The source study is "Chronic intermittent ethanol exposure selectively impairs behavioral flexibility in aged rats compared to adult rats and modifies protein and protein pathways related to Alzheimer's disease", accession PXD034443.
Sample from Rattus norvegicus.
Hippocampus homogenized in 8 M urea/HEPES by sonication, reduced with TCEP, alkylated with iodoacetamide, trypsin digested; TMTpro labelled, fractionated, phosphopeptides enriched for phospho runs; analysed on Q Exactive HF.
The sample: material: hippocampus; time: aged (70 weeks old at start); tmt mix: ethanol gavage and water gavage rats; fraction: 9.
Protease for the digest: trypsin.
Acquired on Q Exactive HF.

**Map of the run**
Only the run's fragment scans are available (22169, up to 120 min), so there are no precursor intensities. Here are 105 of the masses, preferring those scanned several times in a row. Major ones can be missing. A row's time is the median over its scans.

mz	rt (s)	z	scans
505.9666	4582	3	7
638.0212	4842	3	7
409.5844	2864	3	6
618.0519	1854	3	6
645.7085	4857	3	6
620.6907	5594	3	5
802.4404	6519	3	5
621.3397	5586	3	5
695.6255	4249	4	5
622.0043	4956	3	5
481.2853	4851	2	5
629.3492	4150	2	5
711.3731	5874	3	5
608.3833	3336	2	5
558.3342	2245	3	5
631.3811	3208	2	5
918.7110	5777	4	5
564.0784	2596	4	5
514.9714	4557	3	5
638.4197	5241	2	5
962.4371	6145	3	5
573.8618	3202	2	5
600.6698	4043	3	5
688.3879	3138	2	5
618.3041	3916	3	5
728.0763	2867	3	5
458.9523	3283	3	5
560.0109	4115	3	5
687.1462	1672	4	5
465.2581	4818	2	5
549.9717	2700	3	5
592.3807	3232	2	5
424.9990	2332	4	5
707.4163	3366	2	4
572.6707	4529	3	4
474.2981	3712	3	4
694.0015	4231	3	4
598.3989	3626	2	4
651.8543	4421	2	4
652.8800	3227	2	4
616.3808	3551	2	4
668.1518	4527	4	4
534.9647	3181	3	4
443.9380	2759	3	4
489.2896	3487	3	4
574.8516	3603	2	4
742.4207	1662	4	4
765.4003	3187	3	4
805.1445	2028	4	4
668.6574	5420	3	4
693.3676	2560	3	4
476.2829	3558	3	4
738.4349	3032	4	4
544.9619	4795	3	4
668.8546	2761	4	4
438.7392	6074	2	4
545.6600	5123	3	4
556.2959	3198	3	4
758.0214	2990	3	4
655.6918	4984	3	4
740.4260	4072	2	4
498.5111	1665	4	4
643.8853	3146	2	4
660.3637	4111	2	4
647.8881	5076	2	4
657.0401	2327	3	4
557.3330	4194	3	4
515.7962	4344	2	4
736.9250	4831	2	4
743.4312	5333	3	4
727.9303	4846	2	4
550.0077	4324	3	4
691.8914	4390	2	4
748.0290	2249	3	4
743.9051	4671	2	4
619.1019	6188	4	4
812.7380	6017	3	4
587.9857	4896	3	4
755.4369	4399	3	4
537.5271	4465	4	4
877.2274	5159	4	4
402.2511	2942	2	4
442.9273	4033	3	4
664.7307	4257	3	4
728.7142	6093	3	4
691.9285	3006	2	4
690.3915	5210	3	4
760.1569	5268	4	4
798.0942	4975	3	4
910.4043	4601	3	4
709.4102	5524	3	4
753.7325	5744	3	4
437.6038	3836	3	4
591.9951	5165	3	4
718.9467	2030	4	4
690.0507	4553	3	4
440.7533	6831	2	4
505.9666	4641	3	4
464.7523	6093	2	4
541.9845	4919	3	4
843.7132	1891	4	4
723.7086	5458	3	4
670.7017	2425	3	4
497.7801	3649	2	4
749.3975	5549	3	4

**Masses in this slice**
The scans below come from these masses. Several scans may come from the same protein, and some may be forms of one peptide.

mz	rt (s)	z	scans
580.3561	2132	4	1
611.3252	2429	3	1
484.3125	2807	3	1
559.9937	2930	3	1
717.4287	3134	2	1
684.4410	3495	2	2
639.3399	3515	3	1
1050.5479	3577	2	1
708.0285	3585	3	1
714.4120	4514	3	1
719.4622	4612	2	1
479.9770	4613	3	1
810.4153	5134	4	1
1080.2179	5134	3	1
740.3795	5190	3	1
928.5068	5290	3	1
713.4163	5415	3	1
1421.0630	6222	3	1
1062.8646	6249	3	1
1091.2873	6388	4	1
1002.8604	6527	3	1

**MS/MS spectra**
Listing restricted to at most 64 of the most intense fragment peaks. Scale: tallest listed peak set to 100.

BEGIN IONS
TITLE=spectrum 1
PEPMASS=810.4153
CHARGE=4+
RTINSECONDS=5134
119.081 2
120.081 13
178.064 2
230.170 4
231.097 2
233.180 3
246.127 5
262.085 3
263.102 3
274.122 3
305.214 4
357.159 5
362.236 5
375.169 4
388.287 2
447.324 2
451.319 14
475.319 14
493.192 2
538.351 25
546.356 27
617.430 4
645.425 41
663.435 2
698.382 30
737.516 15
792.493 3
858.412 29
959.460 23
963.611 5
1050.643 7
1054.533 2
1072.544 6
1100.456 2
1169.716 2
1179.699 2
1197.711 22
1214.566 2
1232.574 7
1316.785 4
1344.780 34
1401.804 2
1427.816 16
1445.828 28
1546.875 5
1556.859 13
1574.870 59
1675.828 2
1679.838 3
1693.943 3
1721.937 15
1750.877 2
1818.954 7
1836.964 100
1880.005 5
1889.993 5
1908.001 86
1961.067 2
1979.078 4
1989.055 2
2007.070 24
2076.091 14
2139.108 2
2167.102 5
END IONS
Rank 1: (tmtpro)-K(tmtpro)PESFFTEFDAVC(cam)LTC(cam)C(cam)SK(tmtpro) (0.99)
Source protein: SUMO-activating enzyme subunit 1 (Sae1, Q6AXQ0)
Fragment ions:
- 120.081: imm(F)
- 231.097: internal TE
- 246.127: internal C(cam)L-CO
- 262.085: internal TC(cam)
- 263.102: internal FD
- 274.122: internal C(cam)L
- 305.214: intact tag
- 357.159: internal C(cam)LT-H2O
- 375.169: internal C(cam)LT
- 451.319: y1
- 493.192: internal TEFD
- 538.351: y2
- 698.382: y3
- 737.516: b1
- 858.412: y4
- 959.460: y5
- 963.611: b3
- 1050.643: b4
- 1054.533: y6-H2O
- 1072.544: y6
- 1169.716: a5
- 1179.699: b5-H2O
- 1197.711: b5
- 1214.566: y7-H2O
- 1232.574: y7
- 1316.785: a6
- 1344.780: b6
- 1427.816: b7-H2O
- 1445.828: b7
- 1546.875: a8
- 1556.859: b8-H2O
- 1574.870: b8
- 1693.943: a9
- 1721.937: b9
- 1818.954: b10-H2O
- 1836.964: b10
- 1880.005: a11
- 1889.993: b11-H2O
- 1908.001: b11
- 1979.078: a12
- 1989.055: b12-H2O
- 2007.070: b12
- 2139.108: a13
- 2167.102: b13

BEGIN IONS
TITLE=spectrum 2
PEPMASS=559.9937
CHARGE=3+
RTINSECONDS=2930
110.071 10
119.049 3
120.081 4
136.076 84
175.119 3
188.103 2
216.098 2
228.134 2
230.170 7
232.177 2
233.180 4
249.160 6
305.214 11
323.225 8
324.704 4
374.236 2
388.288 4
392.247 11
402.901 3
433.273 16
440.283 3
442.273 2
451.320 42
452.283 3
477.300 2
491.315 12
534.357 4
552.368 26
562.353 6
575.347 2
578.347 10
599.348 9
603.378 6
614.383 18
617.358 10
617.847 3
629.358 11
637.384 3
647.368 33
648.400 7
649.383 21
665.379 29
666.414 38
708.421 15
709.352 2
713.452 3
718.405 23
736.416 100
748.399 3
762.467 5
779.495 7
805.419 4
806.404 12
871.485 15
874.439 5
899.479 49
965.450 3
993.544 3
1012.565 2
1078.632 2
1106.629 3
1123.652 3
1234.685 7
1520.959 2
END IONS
Rank 1: (tmtpro)-SVSSAYINTK(tmtpro) (0.99)
Source protein: Histidine-rich glycoprotein (Hrg, Q99PS8)
Fragment ions:
- 136.076: imm(Y)
- 188.103: internal NT-CO
- 216.098: internal NT
- 228.134: internal IN
- 305.214: intact tag
- 324.704: y3-H2O^2+
- 392.247: b1
- 451.320: y1
- 491.315: b2
- 534.357: y2-H2O
- 552.368: y2
- 578.347: b3
- 637.384: a4
- 647.368: b4-H2O
- 648.400: y3-H2O
- 649.383: y3-NH3
- 665.379: b4
- 666.414: y3
- 708.421: a5
- 718.405: b5-H2O
- 736.416: b5
- 762.467: y4-NH3
- 779.495: y4
- 871.485: a6
- 899.479: b6
- 1012.565: b7

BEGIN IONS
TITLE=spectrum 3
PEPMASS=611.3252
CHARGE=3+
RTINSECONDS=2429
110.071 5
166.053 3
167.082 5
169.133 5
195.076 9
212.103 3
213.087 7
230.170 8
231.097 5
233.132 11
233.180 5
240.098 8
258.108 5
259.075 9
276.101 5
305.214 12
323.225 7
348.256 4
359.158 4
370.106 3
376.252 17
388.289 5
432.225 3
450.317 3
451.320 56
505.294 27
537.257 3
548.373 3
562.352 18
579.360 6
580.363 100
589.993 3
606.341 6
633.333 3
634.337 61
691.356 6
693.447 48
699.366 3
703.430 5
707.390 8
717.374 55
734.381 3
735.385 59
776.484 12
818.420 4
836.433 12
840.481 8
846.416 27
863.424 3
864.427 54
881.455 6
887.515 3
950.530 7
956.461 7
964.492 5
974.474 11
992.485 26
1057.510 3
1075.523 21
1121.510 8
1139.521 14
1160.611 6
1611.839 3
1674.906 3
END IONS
Rank 1: (tmtpro)-AEETEQM(ox)IEK(tmtpro) (0.99)
Source protein: Vesicle amine transport 1-like (Vat1l, M0R3N4)
Fragment ions:
- 213.087: internal ET-H2O
- 231.097: internal ET
- 240.098: internal EQ-H2O
- 258.108: internal EQ
- 276.101: internal QM(ox)
- 305.214: intact tag
- 348.256: a1
- 359.158: internal TEQ
- 376.252: b1
- 451.320: y1
- 505.294: b2
- 562.352: y2-H2O
- 580.363: y2
- 589.993: precursor-CH4SO^3+
- 606.341: a3
- 634.337: b3
- 693.447: y3
- 707.390: a4
- 717.374: b4-H2O
- 735.385: b4
- 776.484: y4-CH4SO
- 836.433: a5
- 840.481: y4
- 846.416: b5-H2O
- 864.427: b5
- 950.530: y5-H2O
- 964.492: a6
- 974.474: b6-H2O
- 992.485: b6
- 1075.523: b7-CH4SO
- 1121.510: b7-H2O
- 1139.521: b7

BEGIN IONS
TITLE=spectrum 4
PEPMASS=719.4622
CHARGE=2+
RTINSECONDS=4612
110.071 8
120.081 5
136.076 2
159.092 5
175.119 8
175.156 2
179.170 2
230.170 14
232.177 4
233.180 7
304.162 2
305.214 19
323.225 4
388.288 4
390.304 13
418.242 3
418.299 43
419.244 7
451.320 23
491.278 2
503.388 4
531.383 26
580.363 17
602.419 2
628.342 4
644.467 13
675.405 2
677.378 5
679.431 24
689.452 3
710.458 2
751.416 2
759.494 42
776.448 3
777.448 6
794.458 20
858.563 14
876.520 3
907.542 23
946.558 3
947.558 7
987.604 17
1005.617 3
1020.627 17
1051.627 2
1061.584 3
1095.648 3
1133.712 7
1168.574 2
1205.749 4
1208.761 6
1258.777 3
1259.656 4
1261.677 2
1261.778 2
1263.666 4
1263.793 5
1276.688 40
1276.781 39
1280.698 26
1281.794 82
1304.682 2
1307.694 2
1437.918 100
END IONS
Rank 1: (tmtpro)-LILDVEK(tmtpro) (0.99)
Source protein: Vesicle amine transport 1-like (Vat1l, M0R3N4)
Fragment ions:
- 305.214: intact tag
- 390.304: a1
- 418.299: b1
- 451.320: y1
- 503.388: a2
- 531.383: b2
- 580.363: y2
- 644.467: b3
- 679.431: y3
- 710.458: precursor-H2O^2+
- 759.494: b4
- 776.448: y4-H2O
- 794.458: y4
- 858.563: b5
- 907.542: y5
- 987.604: b6
- 1020.627: y6
- 1437.918: precursor

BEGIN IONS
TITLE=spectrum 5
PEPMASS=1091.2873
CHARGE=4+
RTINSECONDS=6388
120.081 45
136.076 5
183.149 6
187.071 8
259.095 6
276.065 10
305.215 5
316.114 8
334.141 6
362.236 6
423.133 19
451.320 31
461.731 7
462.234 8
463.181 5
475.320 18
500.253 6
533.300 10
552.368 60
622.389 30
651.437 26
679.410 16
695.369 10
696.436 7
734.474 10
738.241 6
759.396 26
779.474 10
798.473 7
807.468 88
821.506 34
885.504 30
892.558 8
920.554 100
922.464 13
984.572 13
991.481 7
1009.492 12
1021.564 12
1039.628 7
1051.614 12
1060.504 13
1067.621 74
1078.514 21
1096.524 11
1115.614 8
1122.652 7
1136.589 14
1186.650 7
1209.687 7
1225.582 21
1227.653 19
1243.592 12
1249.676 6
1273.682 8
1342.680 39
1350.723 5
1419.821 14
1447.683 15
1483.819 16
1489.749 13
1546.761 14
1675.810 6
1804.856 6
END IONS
Rank 1: (tmtpro)-GLFGQLFC(cam)DFGEEMVLTDSNGEQPLSAMVSM(ox)VTK(tmtpro) (0.99)
Source protein: Ubiquitin-like modifier-activating enzyme 1 (Uba1, Q5U300)
Fragment ions:
- 120.081: imm(F)
- 187.071: internal GE
- 276.065: internal C(cam)D
- 305.215: intact tag
- 316.114: internal GEE
- 334.141: internal FGE
- 362.236: b1
- 423.133: internal FC(cam)D
- 451.320: y1
- 463.181: internal FGEE
- 475.320: b2
- 500.253: internal PLSAM
- 552.368: y2
- 622.389: b3
- 651.437: y3
- 679.410: b4
- 734.474: y4-CH4SO
- 779.474: a5
- 798.473: y4
- 807.468: b5
- 821.506: y5-CH4SO
- 885.504: y5
- 892.558: a6
- 920.554: b6
- 984.572: y6
- 1039.628: a7
- 1051.614: y7-CH4SO
- 1067.621: b7
- 1115.614: y7
- 1122.652: y8-CH4SO
- 1186.650: y8
- 1209.687: y9-CH4SO
- 1227.653: b8
- 1273.682: y9
- 1342.680: b9
- 1419.821: y11-CH4SO
- 1483.819: y11
- 1489.749: b10
- 1546.761: b11
- 1675.810: b12
- 1804.856: b13

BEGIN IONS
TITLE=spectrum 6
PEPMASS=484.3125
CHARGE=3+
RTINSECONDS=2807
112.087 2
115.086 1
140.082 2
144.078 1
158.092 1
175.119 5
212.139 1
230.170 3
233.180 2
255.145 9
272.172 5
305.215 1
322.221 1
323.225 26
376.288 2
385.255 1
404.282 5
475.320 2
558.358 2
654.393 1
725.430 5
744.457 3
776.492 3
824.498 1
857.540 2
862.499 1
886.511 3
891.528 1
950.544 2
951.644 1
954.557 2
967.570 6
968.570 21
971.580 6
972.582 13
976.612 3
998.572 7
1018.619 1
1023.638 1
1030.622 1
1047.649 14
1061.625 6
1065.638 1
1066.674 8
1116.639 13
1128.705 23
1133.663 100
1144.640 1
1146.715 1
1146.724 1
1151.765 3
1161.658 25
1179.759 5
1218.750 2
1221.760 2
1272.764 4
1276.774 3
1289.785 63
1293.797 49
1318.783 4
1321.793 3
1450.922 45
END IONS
Rank 1: (tmtpro)-K(tmtpro)ELSLPR (0.80); (tmtpro)-TLDK(tmtpro)LPR (0.05)
Another sequence also explains some of the peaks.
Source protein: non-specific serine/threonine protein kinase (Mast4, A0ABK0M1X8), if the peptide is right
Fragment ions for the leading candidate:
- 112.087: imm(R-NH3)
- 158.092: y1-NH3
- 175.119: y1
- 255.145: y2-NH3
- 272.172: y2
- 305.215: intact tag
- 385.255: y3
- 951.644: a3
- 1066.674: b4
- 1151.765: a5
- 1179.759: b5
- 1450.922: precursor

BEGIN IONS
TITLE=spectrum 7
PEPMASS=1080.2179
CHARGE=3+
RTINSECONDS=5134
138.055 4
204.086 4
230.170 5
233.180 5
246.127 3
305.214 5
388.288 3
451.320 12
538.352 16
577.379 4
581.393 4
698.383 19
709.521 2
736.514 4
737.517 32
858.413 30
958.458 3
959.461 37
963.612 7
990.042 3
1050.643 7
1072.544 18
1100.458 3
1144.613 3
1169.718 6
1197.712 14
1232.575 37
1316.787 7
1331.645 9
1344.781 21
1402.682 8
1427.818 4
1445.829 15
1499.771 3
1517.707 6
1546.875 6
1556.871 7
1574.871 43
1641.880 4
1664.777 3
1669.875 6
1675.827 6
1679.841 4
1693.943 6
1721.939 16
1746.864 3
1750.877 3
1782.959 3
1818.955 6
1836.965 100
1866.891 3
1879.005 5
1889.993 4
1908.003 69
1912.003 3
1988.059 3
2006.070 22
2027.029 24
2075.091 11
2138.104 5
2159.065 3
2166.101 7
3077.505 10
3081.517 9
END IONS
The same neutral mass as scan 1, at another charge and at about the same time. Recurring here: scan 1's b11, y1, y2, y3, y4, y5, y6 and y7.
Rank 1: (tmtpro)-K(tmtpro)PESFFTEFDAVC(cam)LTC(cam)C(cam)SK(tmtpro) (0.99)
Source protein: SUMO-activating enzyme subunit 1 (Sae1, Q6AXQ0)
Fragment ions:
- 305.214: intact tag
- 451.320: y1
- 538.352: y2
- 698.383: y3
- 709.521: a1
- 737.517: b1
- 858.413: y4
- 959.461: y5
- 963.612: b3
- 1050.643: b4
- 1072.544: y6
- 1169.718: a5
- 1197.712: b5
- 1232.575: y7
- 1316.787: a6
- 1331.645: y8
- 1344.781: b6
- 1402.682: y9
- 1427.818: b7-H2O
- 1445.829: b7
- 1517.707: y10
- 1546.875: a8
- 1556.871: b8-H2O
- 1574.871: b8
- 1664.777: y11
- 1693.943: a9
- 1721.939: b9
- 1818.955: b10-H2O
- 1836.965: b10
- 1889.993: b11-H2O
- 1908.003: b11

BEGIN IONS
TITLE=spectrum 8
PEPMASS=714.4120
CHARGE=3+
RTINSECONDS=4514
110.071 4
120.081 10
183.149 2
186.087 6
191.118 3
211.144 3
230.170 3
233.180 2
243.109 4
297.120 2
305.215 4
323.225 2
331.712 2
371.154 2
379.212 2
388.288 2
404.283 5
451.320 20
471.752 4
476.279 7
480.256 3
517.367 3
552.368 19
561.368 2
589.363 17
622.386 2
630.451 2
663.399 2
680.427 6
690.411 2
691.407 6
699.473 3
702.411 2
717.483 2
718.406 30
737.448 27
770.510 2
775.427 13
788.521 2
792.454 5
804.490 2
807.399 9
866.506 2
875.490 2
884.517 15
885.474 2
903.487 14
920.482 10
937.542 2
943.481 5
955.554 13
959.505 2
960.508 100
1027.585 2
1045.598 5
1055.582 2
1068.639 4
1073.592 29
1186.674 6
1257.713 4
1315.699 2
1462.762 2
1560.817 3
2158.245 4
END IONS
Rank 1: (tmtpro)-GNLEGQGLIAFGQTK(tmtpro) (0.99)
Source protein: Solute carrier family 25 member 44 (Slc25a44, A6J675)
Fragment ions:
- 120.081: imm(F)
- 186.087: internal GQ
- 243.109: internal GQG
- 305.215: intact tag
- 331.712: y3-H2O^2+
- 451.320: y1
- 476.279: b2
- 552.368: y2
- 561.368: a3
- 589.363: b3
- 663.399: y3-NH3
- 680.427: y3
- 690.411: a4
- 718.406: b4
- 737.448: y4
- 775.427: b5
- 866.506: y5-H2O
- 875.490: a6
- 884.517: y5
- 885.474: b6-H2O
- 903.487: b6
- 937.542: y6-H2O
- 943.481: b7-NH3
- 955.554: y6
- 960.508: b7
- 1045.598: a8
- 1055.582: b8-H2O
- 1068.639: y7
- 1073.592: b8
- 1186.674: b9
- 1257.713: b10

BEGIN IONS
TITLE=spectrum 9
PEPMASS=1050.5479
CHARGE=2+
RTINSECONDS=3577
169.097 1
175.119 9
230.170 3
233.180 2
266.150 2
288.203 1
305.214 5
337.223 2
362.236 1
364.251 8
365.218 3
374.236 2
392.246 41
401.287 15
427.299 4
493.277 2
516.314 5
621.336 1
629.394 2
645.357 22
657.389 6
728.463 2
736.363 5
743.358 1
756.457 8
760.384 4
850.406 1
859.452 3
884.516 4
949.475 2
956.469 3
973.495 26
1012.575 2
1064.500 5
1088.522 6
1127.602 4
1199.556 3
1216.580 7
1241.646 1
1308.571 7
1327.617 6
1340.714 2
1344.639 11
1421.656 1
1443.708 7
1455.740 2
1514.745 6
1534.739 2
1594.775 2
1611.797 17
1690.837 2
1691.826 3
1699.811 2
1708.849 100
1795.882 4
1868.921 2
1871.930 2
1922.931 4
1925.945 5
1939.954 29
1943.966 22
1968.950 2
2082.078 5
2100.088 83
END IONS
Rank 1: (tmtpro)-SPPAVQQDNVDEDLIR (0.99)
Source protein: Ubiquitin-like modifier-activating enzyme 1 (Uba1, Q5U300)
Fragment ions:
- 169.097: internal PA
- 175.119: y1
- 266.150: internal PPA
- 288.203: y2
- 305.214: intact tag
- 364.251: a1
- 365.218: internal PPAV
- 392.246: b1
- 401.287: y3
- 493.277: internal PPAVQ
- 516.314: y4
- 621.336: internal PPAVQQ
- 629.394: a4
- 645.357: y5
- 657.389: b4
- 728.463: a5
- 743.358: y6-NH3
- 756.457: b5
- 760.384: y6
- 859.452: y7
- 884.516: b6
- 956.469: y8-NH3
- 973.495: y8
- 1012.575: b7
- 1088.522: y9
- 1127.602: b8
- 1199.556: y10-NH3
- 1216.580: y10
- 1241.646: b9
- 1327.617: y11-NH3
- 1340.714: b10
- 1344.639: y11
- 1443.708: y12
- 1455.740: b11
- 1514.745: y13
- 1594.775: y14-NH3
- 1611.797: y14
- 1690.837: y15-H2O
- 1691.826: y15-NH3
- 1699.811: b13
- 1708.849: y15
- 1795.882: b14-NH3
- 2100.088: precursor

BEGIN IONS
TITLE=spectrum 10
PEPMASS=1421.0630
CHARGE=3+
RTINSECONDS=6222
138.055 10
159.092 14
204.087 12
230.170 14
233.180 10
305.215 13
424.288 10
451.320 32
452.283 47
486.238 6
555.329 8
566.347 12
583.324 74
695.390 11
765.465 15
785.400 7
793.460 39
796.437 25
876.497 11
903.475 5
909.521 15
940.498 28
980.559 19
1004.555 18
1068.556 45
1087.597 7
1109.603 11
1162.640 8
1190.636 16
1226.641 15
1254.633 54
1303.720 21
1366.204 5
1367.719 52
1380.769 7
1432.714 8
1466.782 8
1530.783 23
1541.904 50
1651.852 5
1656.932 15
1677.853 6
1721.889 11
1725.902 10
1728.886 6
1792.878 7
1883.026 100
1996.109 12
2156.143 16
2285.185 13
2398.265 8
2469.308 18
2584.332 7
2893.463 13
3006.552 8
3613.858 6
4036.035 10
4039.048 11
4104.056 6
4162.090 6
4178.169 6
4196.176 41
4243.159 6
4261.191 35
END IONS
Rank 1: (tmtpro)-FMPIM(ox)QWLYFDALEC(cam)LPEDK(tmtpro)EALTEDK(tmtpro) (0.99)
Source protein: Ubiquitin-like modifier-activating enzyme 1 (Uba1, Q5U300)
Fragment ions:
- 159.092: imm(W)
- 305.215: intact tag
- 424.288: a1
- 451.320: y1
- 452.283: b1
- 486.238: internal PIM(ox)Q
- 555.329: a2
- 566.347: y2
- 583.324: b2
- 695.390: y3
- 765.465: a4
- 785.400: internal PIM(ox)QWL
- 793.460: b4
- 796.437: y4
- 876.497: b5-CH4SO
- 903.475: internal PEDK(tmtpro)E
- 909.521: y5
- 940.498: b5
- 980.559: y6
- 1004.555: b6-CH4SO
- 1068.556: b6
- 1109.603: y7
- 1190.636: y15-H2O^2+
- 1226.641: y16-NH3^2+
- 1254.633: b7
- 1303.720: b8-CH4SO
- 1366.204: y18^2+
- 1367.719: b8
- 1466.782: b9-CH4SO
- 1530.783: b9
- 1541.904: y8
- 1656.932: y9
- 1677.853: b10
- 1728.886: b11-CH4SO
- 1792.878: b11
- 1883.026: y11
- 1996.109: y12
- 2156.143: y13
- 2285.185: y14
- 2398.265: y15
- 2469.308: y16
- 2584.332: y17
- 4261.191: precursor

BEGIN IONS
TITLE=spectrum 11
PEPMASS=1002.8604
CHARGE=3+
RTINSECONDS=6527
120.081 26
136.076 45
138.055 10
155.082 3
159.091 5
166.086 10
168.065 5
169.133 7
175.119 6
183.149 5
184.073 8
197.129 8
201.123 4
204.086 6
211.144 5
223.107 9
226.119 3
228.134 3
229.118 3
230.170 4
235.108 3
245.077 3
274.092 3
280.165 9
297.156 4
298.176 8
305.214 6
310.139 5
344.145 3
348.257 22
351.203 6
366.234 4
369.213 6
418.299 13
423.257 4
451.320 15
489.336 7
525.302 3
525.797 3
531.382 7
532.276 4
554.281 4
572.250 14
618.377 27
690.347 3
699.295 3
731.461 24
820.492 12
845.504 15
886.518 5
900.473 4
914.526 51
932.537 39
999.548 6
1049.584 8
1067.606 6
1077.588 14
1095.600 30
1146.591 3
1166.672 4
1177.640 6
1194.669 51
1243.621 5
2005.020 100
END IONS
Rank 1: (tmtpro)-LAELNSYVPVTAYTGPLVEDFLSGF (0.90)
Source protein: Ubiquitin-like modifier-activating enzyme 1 (Uba1, Q5U300)
Fragment ions:
- 120.081: imm(F)
- 136.076: imm(Y)
- 155.082: internal GP
- 166.086: y1
- 169.133: internal VP-CO
- 183.149: internal PL-CO
- 197.129: internal VP
- 201.123: internal VT
- 211.144: internal PL
- 223.107: y2
- 228.134: internal LN
- 229.118: internal VE
- 235.108: internal AY
- 245.077: internal ED
- 280.165: internal PVT-H2O
- 298.176: internal PVT
- 305.214: intact tag
- 310.139: y3
- 344.145: internal VED
- 369.213: internal PVTA
- 418.299: b1
- 489.336: b2
- 532.276: internal PVTAY
- 554.281: internal PLVED
- 618.377: b3
- 731.461: b4
- 845.504: b5
- 914.526: b6-H2O
- 932.537: b6
- 1067.606: a7
- 1077.588: b7-H2O
- 1095.600: b7
- 1166.672: a8
- 1177.640: b8-NH3
- 1194.669: b8

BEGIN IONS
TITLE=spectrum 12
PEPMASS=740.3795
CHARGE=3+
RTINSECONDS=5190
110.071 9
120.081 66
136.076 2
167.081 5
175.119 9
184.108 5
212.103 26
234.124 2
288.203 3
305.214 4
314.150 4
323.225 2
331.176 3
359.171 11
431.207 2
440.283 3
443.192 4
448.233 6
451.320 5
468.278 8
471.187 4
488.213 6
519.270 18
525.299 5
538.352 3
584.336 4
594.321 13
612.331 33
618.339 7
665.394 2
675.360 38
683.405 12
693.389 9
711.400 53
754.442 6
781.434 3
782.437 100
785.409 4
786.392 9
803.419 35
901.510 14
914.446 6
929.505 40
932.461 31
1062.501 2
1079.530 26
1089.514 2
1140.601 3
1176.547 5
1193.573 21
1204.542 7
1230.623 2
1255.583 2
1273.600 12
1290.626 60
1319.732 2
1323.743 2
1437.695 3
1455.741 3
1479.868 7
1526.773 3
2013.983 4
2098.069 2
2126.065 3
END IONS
Rank 1: (tmtpro)-YGSVAFPNFEQGVAC(cam)LR (0.99)
Source protein: Alkyldihydroxyacetonephosphate synthase, peroxisomal (Agps, Q9EQR2)
Fragment ions:
- 120.081: imm(F)
- 136.076: imm(Y)
- 175.119: y1
- 184.108: internal PN-CO
- 212.103: internal PN
- 288.203: y2
- 305.214: intact tag
- 359.171: internal FPN
- 431.207: y3-NH3
- 440.283: a1
- 448.233: y3
- 468.278: b1
- 488.213: internal PNFE
- 519.270: y4
- 525.299: b2
- 584.336: a3
- 594.321: b3-H2O
- 612.331: b3
- 618.339: y5
- 675.360: y6
- 683.405: a4
- 693.389: b4-H2O
- 711.400: b4
- 754.442: a5
- 782.437: b5
- 786.392: y7-NH3
- 803.419: y7
- 901.510: a6
- 914.446: y8-H2O
- 929.505: b6
- 932.461: y8
- 1062.501: y9-NH3
- 1079.530: y9
- 1140.601: b8
- 1176.547: y10-NH3
- 1193.573: y10
- 1273.600: y11-NH3
- 1290.626: y11
- 1437.695: y12
- 1526.773: b11-H2O

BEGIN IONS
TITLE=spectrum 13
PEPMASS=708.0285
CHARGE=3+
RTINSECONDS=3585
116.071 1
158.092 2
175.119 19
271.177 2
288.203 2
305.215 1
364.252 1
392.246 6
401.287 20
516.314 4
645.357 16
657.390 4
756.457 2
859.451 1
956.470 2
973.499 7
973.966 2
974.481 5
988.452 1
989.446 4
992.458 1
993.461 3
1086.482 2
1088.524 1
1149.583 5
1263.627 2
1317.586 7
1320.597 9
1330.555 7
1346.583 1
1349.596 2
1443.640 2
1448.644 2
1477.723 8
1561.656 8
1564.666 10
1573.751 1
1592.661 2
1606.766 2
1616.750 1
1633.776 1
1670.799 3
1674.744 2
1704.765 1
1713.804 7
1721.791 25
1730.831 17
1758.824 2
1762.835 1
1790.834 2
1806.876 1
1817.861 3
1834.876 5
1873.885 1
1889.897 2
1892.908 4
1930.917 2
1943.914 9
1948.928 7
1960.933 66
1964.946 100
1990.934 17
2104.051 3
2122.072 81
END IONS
Relative to scan 9, this peptide measures about 21.98 Da heavier. The peaks in common include scan 9's b5, y1, y2, y3, y4, y5, y7 and y8. Shifted by that mass: scan 9's b8 to 1149.583, b9 to 1263.627, b11 to 1477.723, b13 to 1721.791, y14 to 1633.776.
Rank 1: (tmtpro)-SPPAVQQDNVDEDLIR with a sodium ion in place of a proton (+21.982 Da) (unlocalised) (0.90)
Source protein: Ubiquitin-like modifier-activating enzyme 1 (Uba1, Q5U300)
Fragment ions:
- 158.092: y1-NH3
- 175.119: y1
- 271.177: y2-NH3
- 288.203: y2
- 305.215: intact tag
- 364.252: a1
- 392.246: b1
- 401.287: y3
- 516.314: y4
- 645.357: y5
- 657.390: b4
- 756.457: b5
- 859.451: y7
- 956.470: y8-NH3
- 973.499: y8
- 1149.583: b8
- 1263.627: b9
- 1349.596: y11-NH3
- 1477.723: b11
- 1606.766: b12
- 1616.750: y14-NH3
- 1633.776: y14
- 1704.765: b13-NH3
- 1713.804: y15-NH3
- 1721.791: b13
- 1730.831: y15
- 1806.876: a14
- 1817.861: b14-NH3
- 1834.876: b14
- 1930.917: b15-NH3
- 2122.072: precursor

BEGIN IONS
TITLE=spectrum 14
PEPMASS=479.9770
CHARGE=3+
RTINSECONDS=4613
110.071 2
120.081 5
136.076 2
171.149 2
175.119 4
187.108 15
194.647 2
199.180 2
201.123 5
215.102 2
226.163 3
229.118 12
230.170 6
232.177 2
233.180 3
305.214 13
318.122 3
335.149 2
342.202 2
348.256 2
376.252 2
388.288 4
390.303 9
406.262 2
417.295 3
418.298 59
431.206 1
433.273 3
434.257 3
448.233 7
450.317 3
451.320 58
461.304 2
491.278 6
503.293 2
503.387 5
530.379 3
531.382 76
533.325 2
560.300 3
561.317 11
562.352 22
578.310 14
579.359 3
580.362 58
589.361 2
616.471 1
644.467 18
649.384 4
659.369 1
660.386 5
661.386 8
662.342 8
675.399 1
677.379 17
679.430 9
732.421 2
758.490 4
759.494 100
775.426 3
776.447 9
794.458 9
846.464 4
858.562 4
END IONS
The same neutral mass as scan 4, at another charge and at about the same time. The peaks in common include scan 4's b2, b3, b4, b5, y1, y2, y3 and y4.
Rank 1: (tmtpro)-LILDVEK(tmtpro) (0.99)
Source protein: Vesicle amine transport 1-like (Vat1l, M0R3N4)
Fragment ions:
- 187.108: internal DV-CO
- 201.123: internal LD-CO
- 215.102: internal DV
- 226.163: y1^2+
- 229.118: internal LD
- 305.214: intact tag
- 342.202: internal ILD
- 390.303: a1
- 418.298: b1
- 451.320: y1
- 503.387: a2
- 531.382: b2
- 562.352: y2-H2O
- 580.362: y2
- 616.471: a3
- 644.467: b3
- 679.430: y3
- 759.494: b4
- 776.447: y4-H2O
- 794.458: y4
- 858.562: b5

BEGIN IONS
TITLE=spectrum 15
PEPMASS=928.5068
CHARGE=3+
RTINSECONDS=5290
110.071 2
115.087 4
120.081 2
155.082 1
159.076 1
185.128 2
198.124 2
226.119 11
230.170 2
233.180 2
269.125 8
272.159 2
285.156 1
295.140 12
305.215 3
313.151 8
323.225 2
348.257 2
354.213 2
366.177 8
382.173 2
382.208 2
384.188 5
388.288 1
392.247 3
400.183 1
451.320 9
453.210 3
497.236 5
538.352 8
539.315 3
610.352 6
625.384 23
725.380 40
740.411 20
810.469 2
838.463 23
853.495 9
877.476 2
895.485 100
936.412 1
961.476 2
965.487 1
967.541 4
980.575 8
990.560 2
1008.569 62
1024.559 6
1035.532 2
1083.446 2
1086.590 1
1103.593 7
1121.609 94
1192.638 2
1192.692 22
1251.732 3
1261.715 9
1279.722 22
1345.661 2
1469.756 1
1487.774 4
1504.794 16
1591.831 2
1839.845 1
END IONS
Rank 1: (tmtpro)-SFADIGILASPQSAPGNLDSSK(tmtpro) (0.99)
Source protein: Anion exchange protein (Slc4a7, A0A0K0WYI6)
Fragment ions:
- 120.081: imm(F)
- 155.082: internal PG
- 159.076: internal AS
- 185.128: internal LA
- 198.124: internal PQ-CO
- 226.119: internal PQ
- 269.125: internal PGN
- 272.159: internal LAS
- 285.156: internal GNL
- 295.140: internal SPQ-H2O
- 305.215: intact tag
- 313.151: internal SPQ
- 382.208: internal PGNL
- 384.188: internal ASPQ
- 392.247: b1
- 400.183: internal SPQS
- 451.320: y1
- 497.236: internal PGNLD
- 538.352: y2
- 539.315: b2
- 610.352: b3
- 625.384: y3
- 725.380: b4
- 740.411: y4
- 810.469: a5
- 838.463: b5
- 853.495: y5
- 877.476: b6-H2O
- 895.485: b6
- 967.541: y6
- 980.575: a7
- 990.560: b7-H2O
- 1008.569: b7
- 1024.559: y7
- 1103.593: y8-H2O
- 1121.609: y8
- 1192.692: b9
- 1251.732: a10
- 1261.715: b10-H2O
- 1279.722: b10
- 1487.774: y12-NH3
- 1504.794: y12
- 1591.831: y13

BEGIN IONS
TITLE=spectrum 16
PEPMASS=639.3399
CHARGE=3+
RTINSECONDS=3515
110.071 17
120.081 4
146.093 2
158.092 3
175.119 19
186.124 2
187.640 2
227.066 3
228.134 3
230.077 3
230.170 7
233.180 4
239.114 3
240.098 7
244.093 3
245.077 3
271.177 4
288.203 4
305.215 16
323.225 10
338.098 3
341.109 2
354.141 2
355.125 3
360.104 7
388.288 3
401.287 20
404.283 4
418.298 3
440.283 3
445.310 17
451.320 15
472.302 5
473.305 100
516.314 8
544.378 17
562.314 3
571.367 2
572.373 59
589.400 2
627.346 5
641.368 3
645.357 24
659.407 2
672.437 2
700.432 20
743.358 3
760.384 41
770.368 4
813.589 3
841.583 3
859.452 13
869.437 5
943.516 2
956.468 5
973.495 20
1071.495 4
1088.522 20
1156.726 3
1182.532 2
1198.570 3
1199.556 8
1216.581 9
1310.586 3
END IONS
Relative to scan 9, this peptide measures about 184.08 Da lighter. Recurring here: scan 9's y3, y4, y5, y6, y7, y8, y9 and y10. Shifted by that mass: scan 9's b4 to 473.305 (b2 here), b5 to 572.373 (b3 here), b6 to 700.432 (b4 here), b8 to 943.516 (b6 here).
Rank 1: (tmtpro)-PAVQQDNVDEDLIR (0.99)
Source protein: Ubiquitin-like modifier-activating enzyme 1 (Uba1, Q5U300)
Fragment ions:
- 158.092: y1-NH3
- 175.119: y1
- 227.066: internal DE-H2O
- 228.134: internal VQ
- 230.077: internal DN
- 244.093: internal QD
- 245.077: internal DE
- 271.177: y2-NH3
- 288.203: y2
- 305.215: intact tag
- 360.104: internal DED
- 401.287: y3
- 445.310: a2
- 473.305: b2
- 516.314: y4
- 544.378: a3
- 572.373: b3
- 627.346: y5-H2O
- 645.357: y5
- 672.437: a4
- 700.432: b4
- 743.358: y6-NH3
- 760.384: y6
- 859.452: y7
- 943.516: b6
- 956.468: y8-NH3
- 973.495: y8
- 1071.495: y9-NH3
- 1088.522: y9
- 1198.570: y10-H2O
- 1199.556: y10-NH3
- 1216.581: y10

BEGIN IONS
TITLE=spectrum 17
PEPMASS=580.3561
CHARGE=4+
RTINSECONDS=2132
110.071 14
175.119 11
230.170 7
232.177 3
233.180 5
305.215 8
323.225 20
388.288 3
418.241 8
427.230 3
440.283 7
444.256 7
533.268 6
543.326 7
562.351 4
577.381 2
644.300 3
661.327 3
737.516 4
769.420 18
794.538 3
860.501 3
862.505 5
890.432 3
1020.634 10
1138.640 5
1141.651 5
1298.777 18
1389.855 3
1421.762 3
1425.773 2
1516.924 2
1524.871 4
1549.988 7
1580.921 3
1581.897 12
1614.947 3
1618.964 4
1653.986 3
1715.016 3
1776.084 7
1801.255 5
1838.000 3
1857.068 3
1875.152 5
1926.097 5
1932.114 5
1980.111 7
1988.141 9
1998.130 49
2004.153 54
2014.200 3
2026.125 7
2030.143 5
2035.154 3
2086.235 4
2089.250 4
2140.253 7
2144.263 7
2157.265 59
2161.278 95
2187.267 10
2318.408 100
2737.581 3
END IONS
Rank 1: (tmtpro)-K(tmtpro)GPEPK(tmtpro)PEVPATR (0.99)
Source protein: non-specific serine/threonine protein kinase (Mast4, A0ABK0M1X8)
Fragment ions:
- 175.119: y1
- 305.215: intact tag
- 427.230: y4-NH3
- 444.256: y4
- 543.326: y5
- 737.516: b1
- 769.420: y7
- 794.538: b2
- 1020.634: b4
- 1298.777: y9
- 1524.871: y11
- 1549.988: b6
- 1581.897: y12
- 1776.084: b8
- 1875.152: b9
- 2318.408: precursor

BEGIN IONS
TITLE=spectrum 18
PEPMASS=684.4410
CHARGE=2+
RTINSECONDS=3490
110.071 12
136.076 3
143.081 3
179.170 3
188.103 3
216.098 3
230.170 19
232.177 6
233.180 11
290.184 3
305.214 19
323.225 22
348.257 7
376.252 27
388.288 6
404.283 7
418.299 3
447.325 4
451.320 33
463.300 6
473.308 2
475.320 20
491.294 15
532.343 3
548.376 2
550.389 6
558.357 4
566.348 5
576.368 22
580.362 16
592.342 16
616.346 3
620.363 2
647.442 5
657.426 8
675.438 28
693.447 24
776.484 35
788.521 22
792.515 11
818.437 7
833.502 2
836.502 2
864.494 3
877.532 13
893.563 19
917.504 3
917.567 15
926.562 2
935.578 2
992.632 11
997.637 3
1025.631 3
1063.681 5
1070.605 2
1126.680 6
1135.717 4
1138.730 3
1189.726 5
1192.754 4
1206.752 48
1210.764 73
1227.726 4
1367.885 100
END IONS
Rank 1: (tmtpro)-AVTVLEK(tmtpro) (0.99)
Source protein: Holocarboxylase synthetase (Hlcs, D4AA38)
Fragment ions:
- 305.214: intact tag
- 348.257: a1
- 376.252: b1
- 447.325: a2
- 451.320: y1
- 475.320: b2
- 548.376: a3
- 558.357: b3-H2O
- 576.368: b3
- 580.362: y2
- 647.442: a4
- 657.426: b4-H2O
- 675.438: b4
- 693.447: y3
- 788.521: b5
- 792.515: y4
- 893.563: y5
- 917.567: b6
- 992.632: y6
- 1367.885: precursor

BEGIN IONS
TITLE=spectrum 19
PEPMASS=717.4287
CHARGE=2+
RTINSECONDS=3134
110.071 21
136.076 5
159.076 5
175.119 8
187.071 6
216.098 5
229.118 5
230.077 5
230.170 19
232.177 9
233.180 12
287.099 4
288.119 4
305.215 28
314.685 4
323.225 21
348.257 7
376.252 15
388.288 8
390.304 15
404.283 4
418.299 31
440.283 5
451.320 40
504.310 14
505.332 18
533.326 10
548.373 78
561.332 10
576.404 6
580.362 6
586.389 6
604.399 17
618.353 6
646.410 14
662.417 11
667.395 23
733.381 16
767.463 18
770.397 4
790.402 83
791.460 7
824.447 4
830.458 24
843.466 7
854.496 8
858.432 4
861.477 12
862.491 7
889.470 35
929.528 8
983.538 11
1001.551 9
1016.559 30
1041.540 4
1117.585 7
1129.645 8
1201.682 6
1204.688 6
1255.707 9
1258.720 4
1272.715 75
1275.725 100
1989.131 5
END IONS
Rank 1: (tmtpro)-ISVYSEK(tmtpro) (0.99)
Source protein: Large ribosomal subunit protein uL4 (Rpl4, P50878)
Fragment ions:
- 136.076: imm(Y)
- 305.215: intact tag
- 390.304: a1
- 418.299: b1
- 451.320: y1
- 505.332: b2
- 576.404: a3
- 580.362: y2
- 586.389: b3-H2O
- 604.399: b3
- 667.395: y3
- 767.463: b4
- 830.458: y4
- 854.496: b5
- 929.528: y5
- 983.538: b6
- 1016.559: y6

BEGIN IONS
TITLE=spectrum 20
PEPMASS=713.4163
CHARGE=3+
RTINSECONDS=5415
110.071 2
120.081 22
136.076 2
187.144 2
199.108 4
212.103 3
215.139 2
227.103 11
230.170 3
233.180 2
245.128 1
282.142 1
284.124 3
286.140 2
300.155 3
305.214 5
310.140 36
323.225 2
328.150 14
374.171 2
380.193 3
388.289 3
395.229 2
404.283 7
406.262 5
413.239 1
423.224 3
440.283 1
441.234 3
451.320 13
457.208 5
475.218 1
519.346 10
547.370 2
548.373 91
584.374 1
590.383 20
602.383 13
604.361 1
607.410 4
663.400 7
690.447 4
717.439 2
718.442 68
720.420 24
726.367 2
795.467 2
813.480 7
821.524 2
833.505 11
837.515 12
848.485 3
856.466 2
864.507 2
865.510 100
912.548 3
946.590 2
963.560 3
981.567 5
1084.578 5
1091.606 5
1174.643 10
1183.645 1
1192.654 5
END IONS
Rank 1: (tmtpro)-TLAQFPETLLGDPK(tmtpro) (0.99)
Source protein: Potassium voltage-gated channel subfamily A member 2 (Kcna2, P63142)
Fragment ions:
- 120.081: imm(F)
- 187.144: internal TL-CO
- 199.108: internal PE-CO
- 215.139: internal TL
- 227.103: internal PE
- 245.128: internal FP
- 286.140: internal LGD
- 305.214: intact tag
- 310.140: internal PET-H2O
- 328.150: internal PET
- 374.171: internal FPE
- 406.262: b1
- 441.234: internal PETL
- 451.320: y1
- 475.218: internal FPET
- 519.346: b2
- 548.373: y2
- 590.383: b3
- 663.400: y3
- 690.447: a4
- 718.442: b4
- 720.420: y4
- 833.505: y5
- 837.515: a5
- 848.485: b5-NH3
- 865.510: b5
- 946.590: y6
- 1091.606: b7
- 1174.643: b8-H2O
- 1192.654: b8

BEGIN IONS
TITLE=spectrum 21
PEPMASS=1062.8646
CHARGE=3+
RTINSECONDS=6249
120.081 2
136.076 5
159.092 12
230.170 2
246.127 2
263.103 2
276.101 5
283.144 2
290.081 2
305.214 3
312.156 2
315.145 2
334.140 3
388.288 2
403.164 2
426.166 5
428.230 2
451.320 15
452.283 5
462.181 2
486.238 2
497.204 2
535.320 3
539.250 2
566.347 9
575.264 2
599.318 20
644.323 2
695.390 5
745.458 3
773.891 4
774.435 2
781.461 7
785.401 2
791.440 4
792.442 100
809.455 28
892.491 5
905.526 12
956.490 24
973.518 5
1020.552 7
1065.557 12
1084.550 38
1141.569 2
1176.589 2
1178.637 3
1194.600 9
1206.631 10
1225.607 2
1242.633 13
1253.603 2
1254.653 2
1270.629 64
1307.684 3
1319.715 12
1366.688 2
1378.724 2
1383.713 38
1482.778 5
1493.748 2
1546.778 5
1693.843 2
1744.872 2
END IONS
Relative to scan 10, the neutral mass is about 1074.60 Da lighter. Recurring here: scan 10's b1, y1, y2 and y3.
Rank 1: (tmtpro)-FM(ox)PIM(ox)QWLYFDALEC(cam)LPEDK(tmtpro) (0.99)
Source protein: Ubiquitin-like modifier-activating enzyme 1 (Uba1, Q5U300)
Fragment ions:
- 120.081: imm(F)
- 136.076: imm(Y)
- 159.092: imm(W)
- 263.103: internal FD
- 276.101: internal M(ox)Q
- 290.081: internal EC(cam)
- 305.214: intact tag
- 315.145: internal QW
- 334.140: internal FDA
- 403.164: internal LEC(cam)
- 426.166: internal YFD
- 428.230: internal QWL
- 451.320: y1
- 452.283: b1
- 462.181: internal M(ox)QW
- 486.238: internal PIM(ox)Q
- 497.204: internal YFDA
- 535.320: b2-CH4SO
- 539.250: internal LYFD
- 566.347: y2
- 575.264: internal IM(ox)QW
- 599.318: b2
- 695.390: y3
- 745.458: b4-CH4SO
- 774.435: y4-H2O
- 781.461: a4
- 785.401: internal PIM(ox)QWL
- 791.440: b4-H2O
- 792.442: y4
- 809.455: b4
- 892.491: b5-CH4SO
- 905.526: y5
- 956.490: b5
- 1020.552: b6-CH4SO
- 1065.557: y6
- 1084.550: b6
- 1176.589: y7-H2O
- 1194.600: y7
- 1206.631: b7-CH4SO
- 1242.633: a7
- 1253.603: b7-NH3
- 1270.629: b7
- 1307.684: y8
- 1319.715: b8-CH4SO
- 1366.688: b8-NH3
- 1378.724: y9
- 1383.713: b8
- 1482.778: b9-CH4SO
- 1493.748: y10
- 1546.778: b9
- 1693.843: b10
- 1744.872: b11-CH4SO

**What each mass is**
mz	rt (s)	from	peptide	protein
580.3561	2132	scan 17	(tmtpro)-K(tmtpro)GPEPK(tmtpro)PEVPATR	Mast4
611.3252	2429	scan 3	(tmtpro)-AEETEQM(ox)IEK(tmtpro)	Vat1l
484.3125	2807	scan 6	(tmtpro)-K(tmtpro)ELSLPR (uncertain)	Mast4, if the peptide is right
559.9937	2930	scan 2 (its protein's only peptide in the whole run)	(tmtpro)-SVSSAYINTK(tmtpro)	Hrg (rests on one peptide)
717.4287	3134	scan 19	(tmtpro)-ISVYSEK(tmtpro)	Rpl4
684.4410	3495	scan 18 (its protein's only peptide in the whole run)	(tmtpro)-AVTVLEK(tmtpro)	Hlcs (rests on one peptide)
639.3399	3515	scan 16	(tmtpro)-PAVQQDNVDEDLIR	Uba1
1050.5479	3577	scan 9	(tmtpro)-SPPAVQQDNVDEDLIR	Uba1
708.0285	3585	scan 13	(tmtpro)-SPPAVQQDNVDEDLIR and a sodium ion in place of a proton (+21.982 Da), position not fixed by the fragments	Uba1
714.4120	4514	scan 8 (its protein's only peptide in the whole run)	(tmtpro)-GNLEGQGLIAFGQTK(tmtpro)	Slc25a44 (rests on one peptide)
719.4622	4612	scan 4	(tmtpro)-LILDVEK(tmtpro)	Vat1l
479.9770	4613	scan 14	(tmtpro)-LILDVEK(tmtpro)	Vat1l
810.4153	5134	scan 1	(tmtpro)-K(tmtpro)PESFFTEFDAVC(cam)LTC(cam)C(cam)SK(tmtpro)	Sae1
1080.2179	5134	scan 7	(tmtpro)-K(tmtpro)PESFFTEFDAVC(cam)LTC(cam)C(cam)SK(tmtpro)	Sae1
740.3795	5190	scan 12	(tmtpro)-YGSVAFPNFEQGVAC(cam)LR	Agps
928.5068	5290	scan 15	(tmtpro)-SFADIGILASPQSAPGNLDSSK(tmtpro)	Slc4a7
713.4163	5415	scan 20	(tmtpro)-TLAQFPETLLGDPK(tmtpro)	Kcna2
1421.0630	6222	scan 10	(tmtpro)-FMPIM(ox)QWLYFDALEC(cam)LPEDK(tmtpro)EALTEDK(tmtpro)	Uba1
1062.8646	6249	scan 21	(tmtpro)-FM(ox)PIM(ox)QWLYFDALEC(cam)LPEDK(tmtpro)	Uba1
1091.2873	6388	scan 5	(tmtpro)-GLFGQLFC(cam)DFGEEMVLTDSNGEQPLSAMVSM(ox)VTK(tmtpro)	Uba1
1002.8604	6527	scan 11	(tmtpro)-LAELNSYVPVTAYTGPLVEDFLSGF	Uba1

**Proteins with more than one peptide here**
- Scans 3, 4 and 14: 2 peptides of Vesicle amine transport 1-like (Vat1l, M0R3N4). These scans cover residues 9-18 and 374-380 of its 417 residues.
- Scans 5, 9, 10, 11, 13, 16 and 21: 6 peptides of Ubiquitin-like modifier-activating enzyme 1 (Uba1, Q5U300). These scans cover residues 135-159, 193-226, 369-384 and 417-443 of its 1058 residues.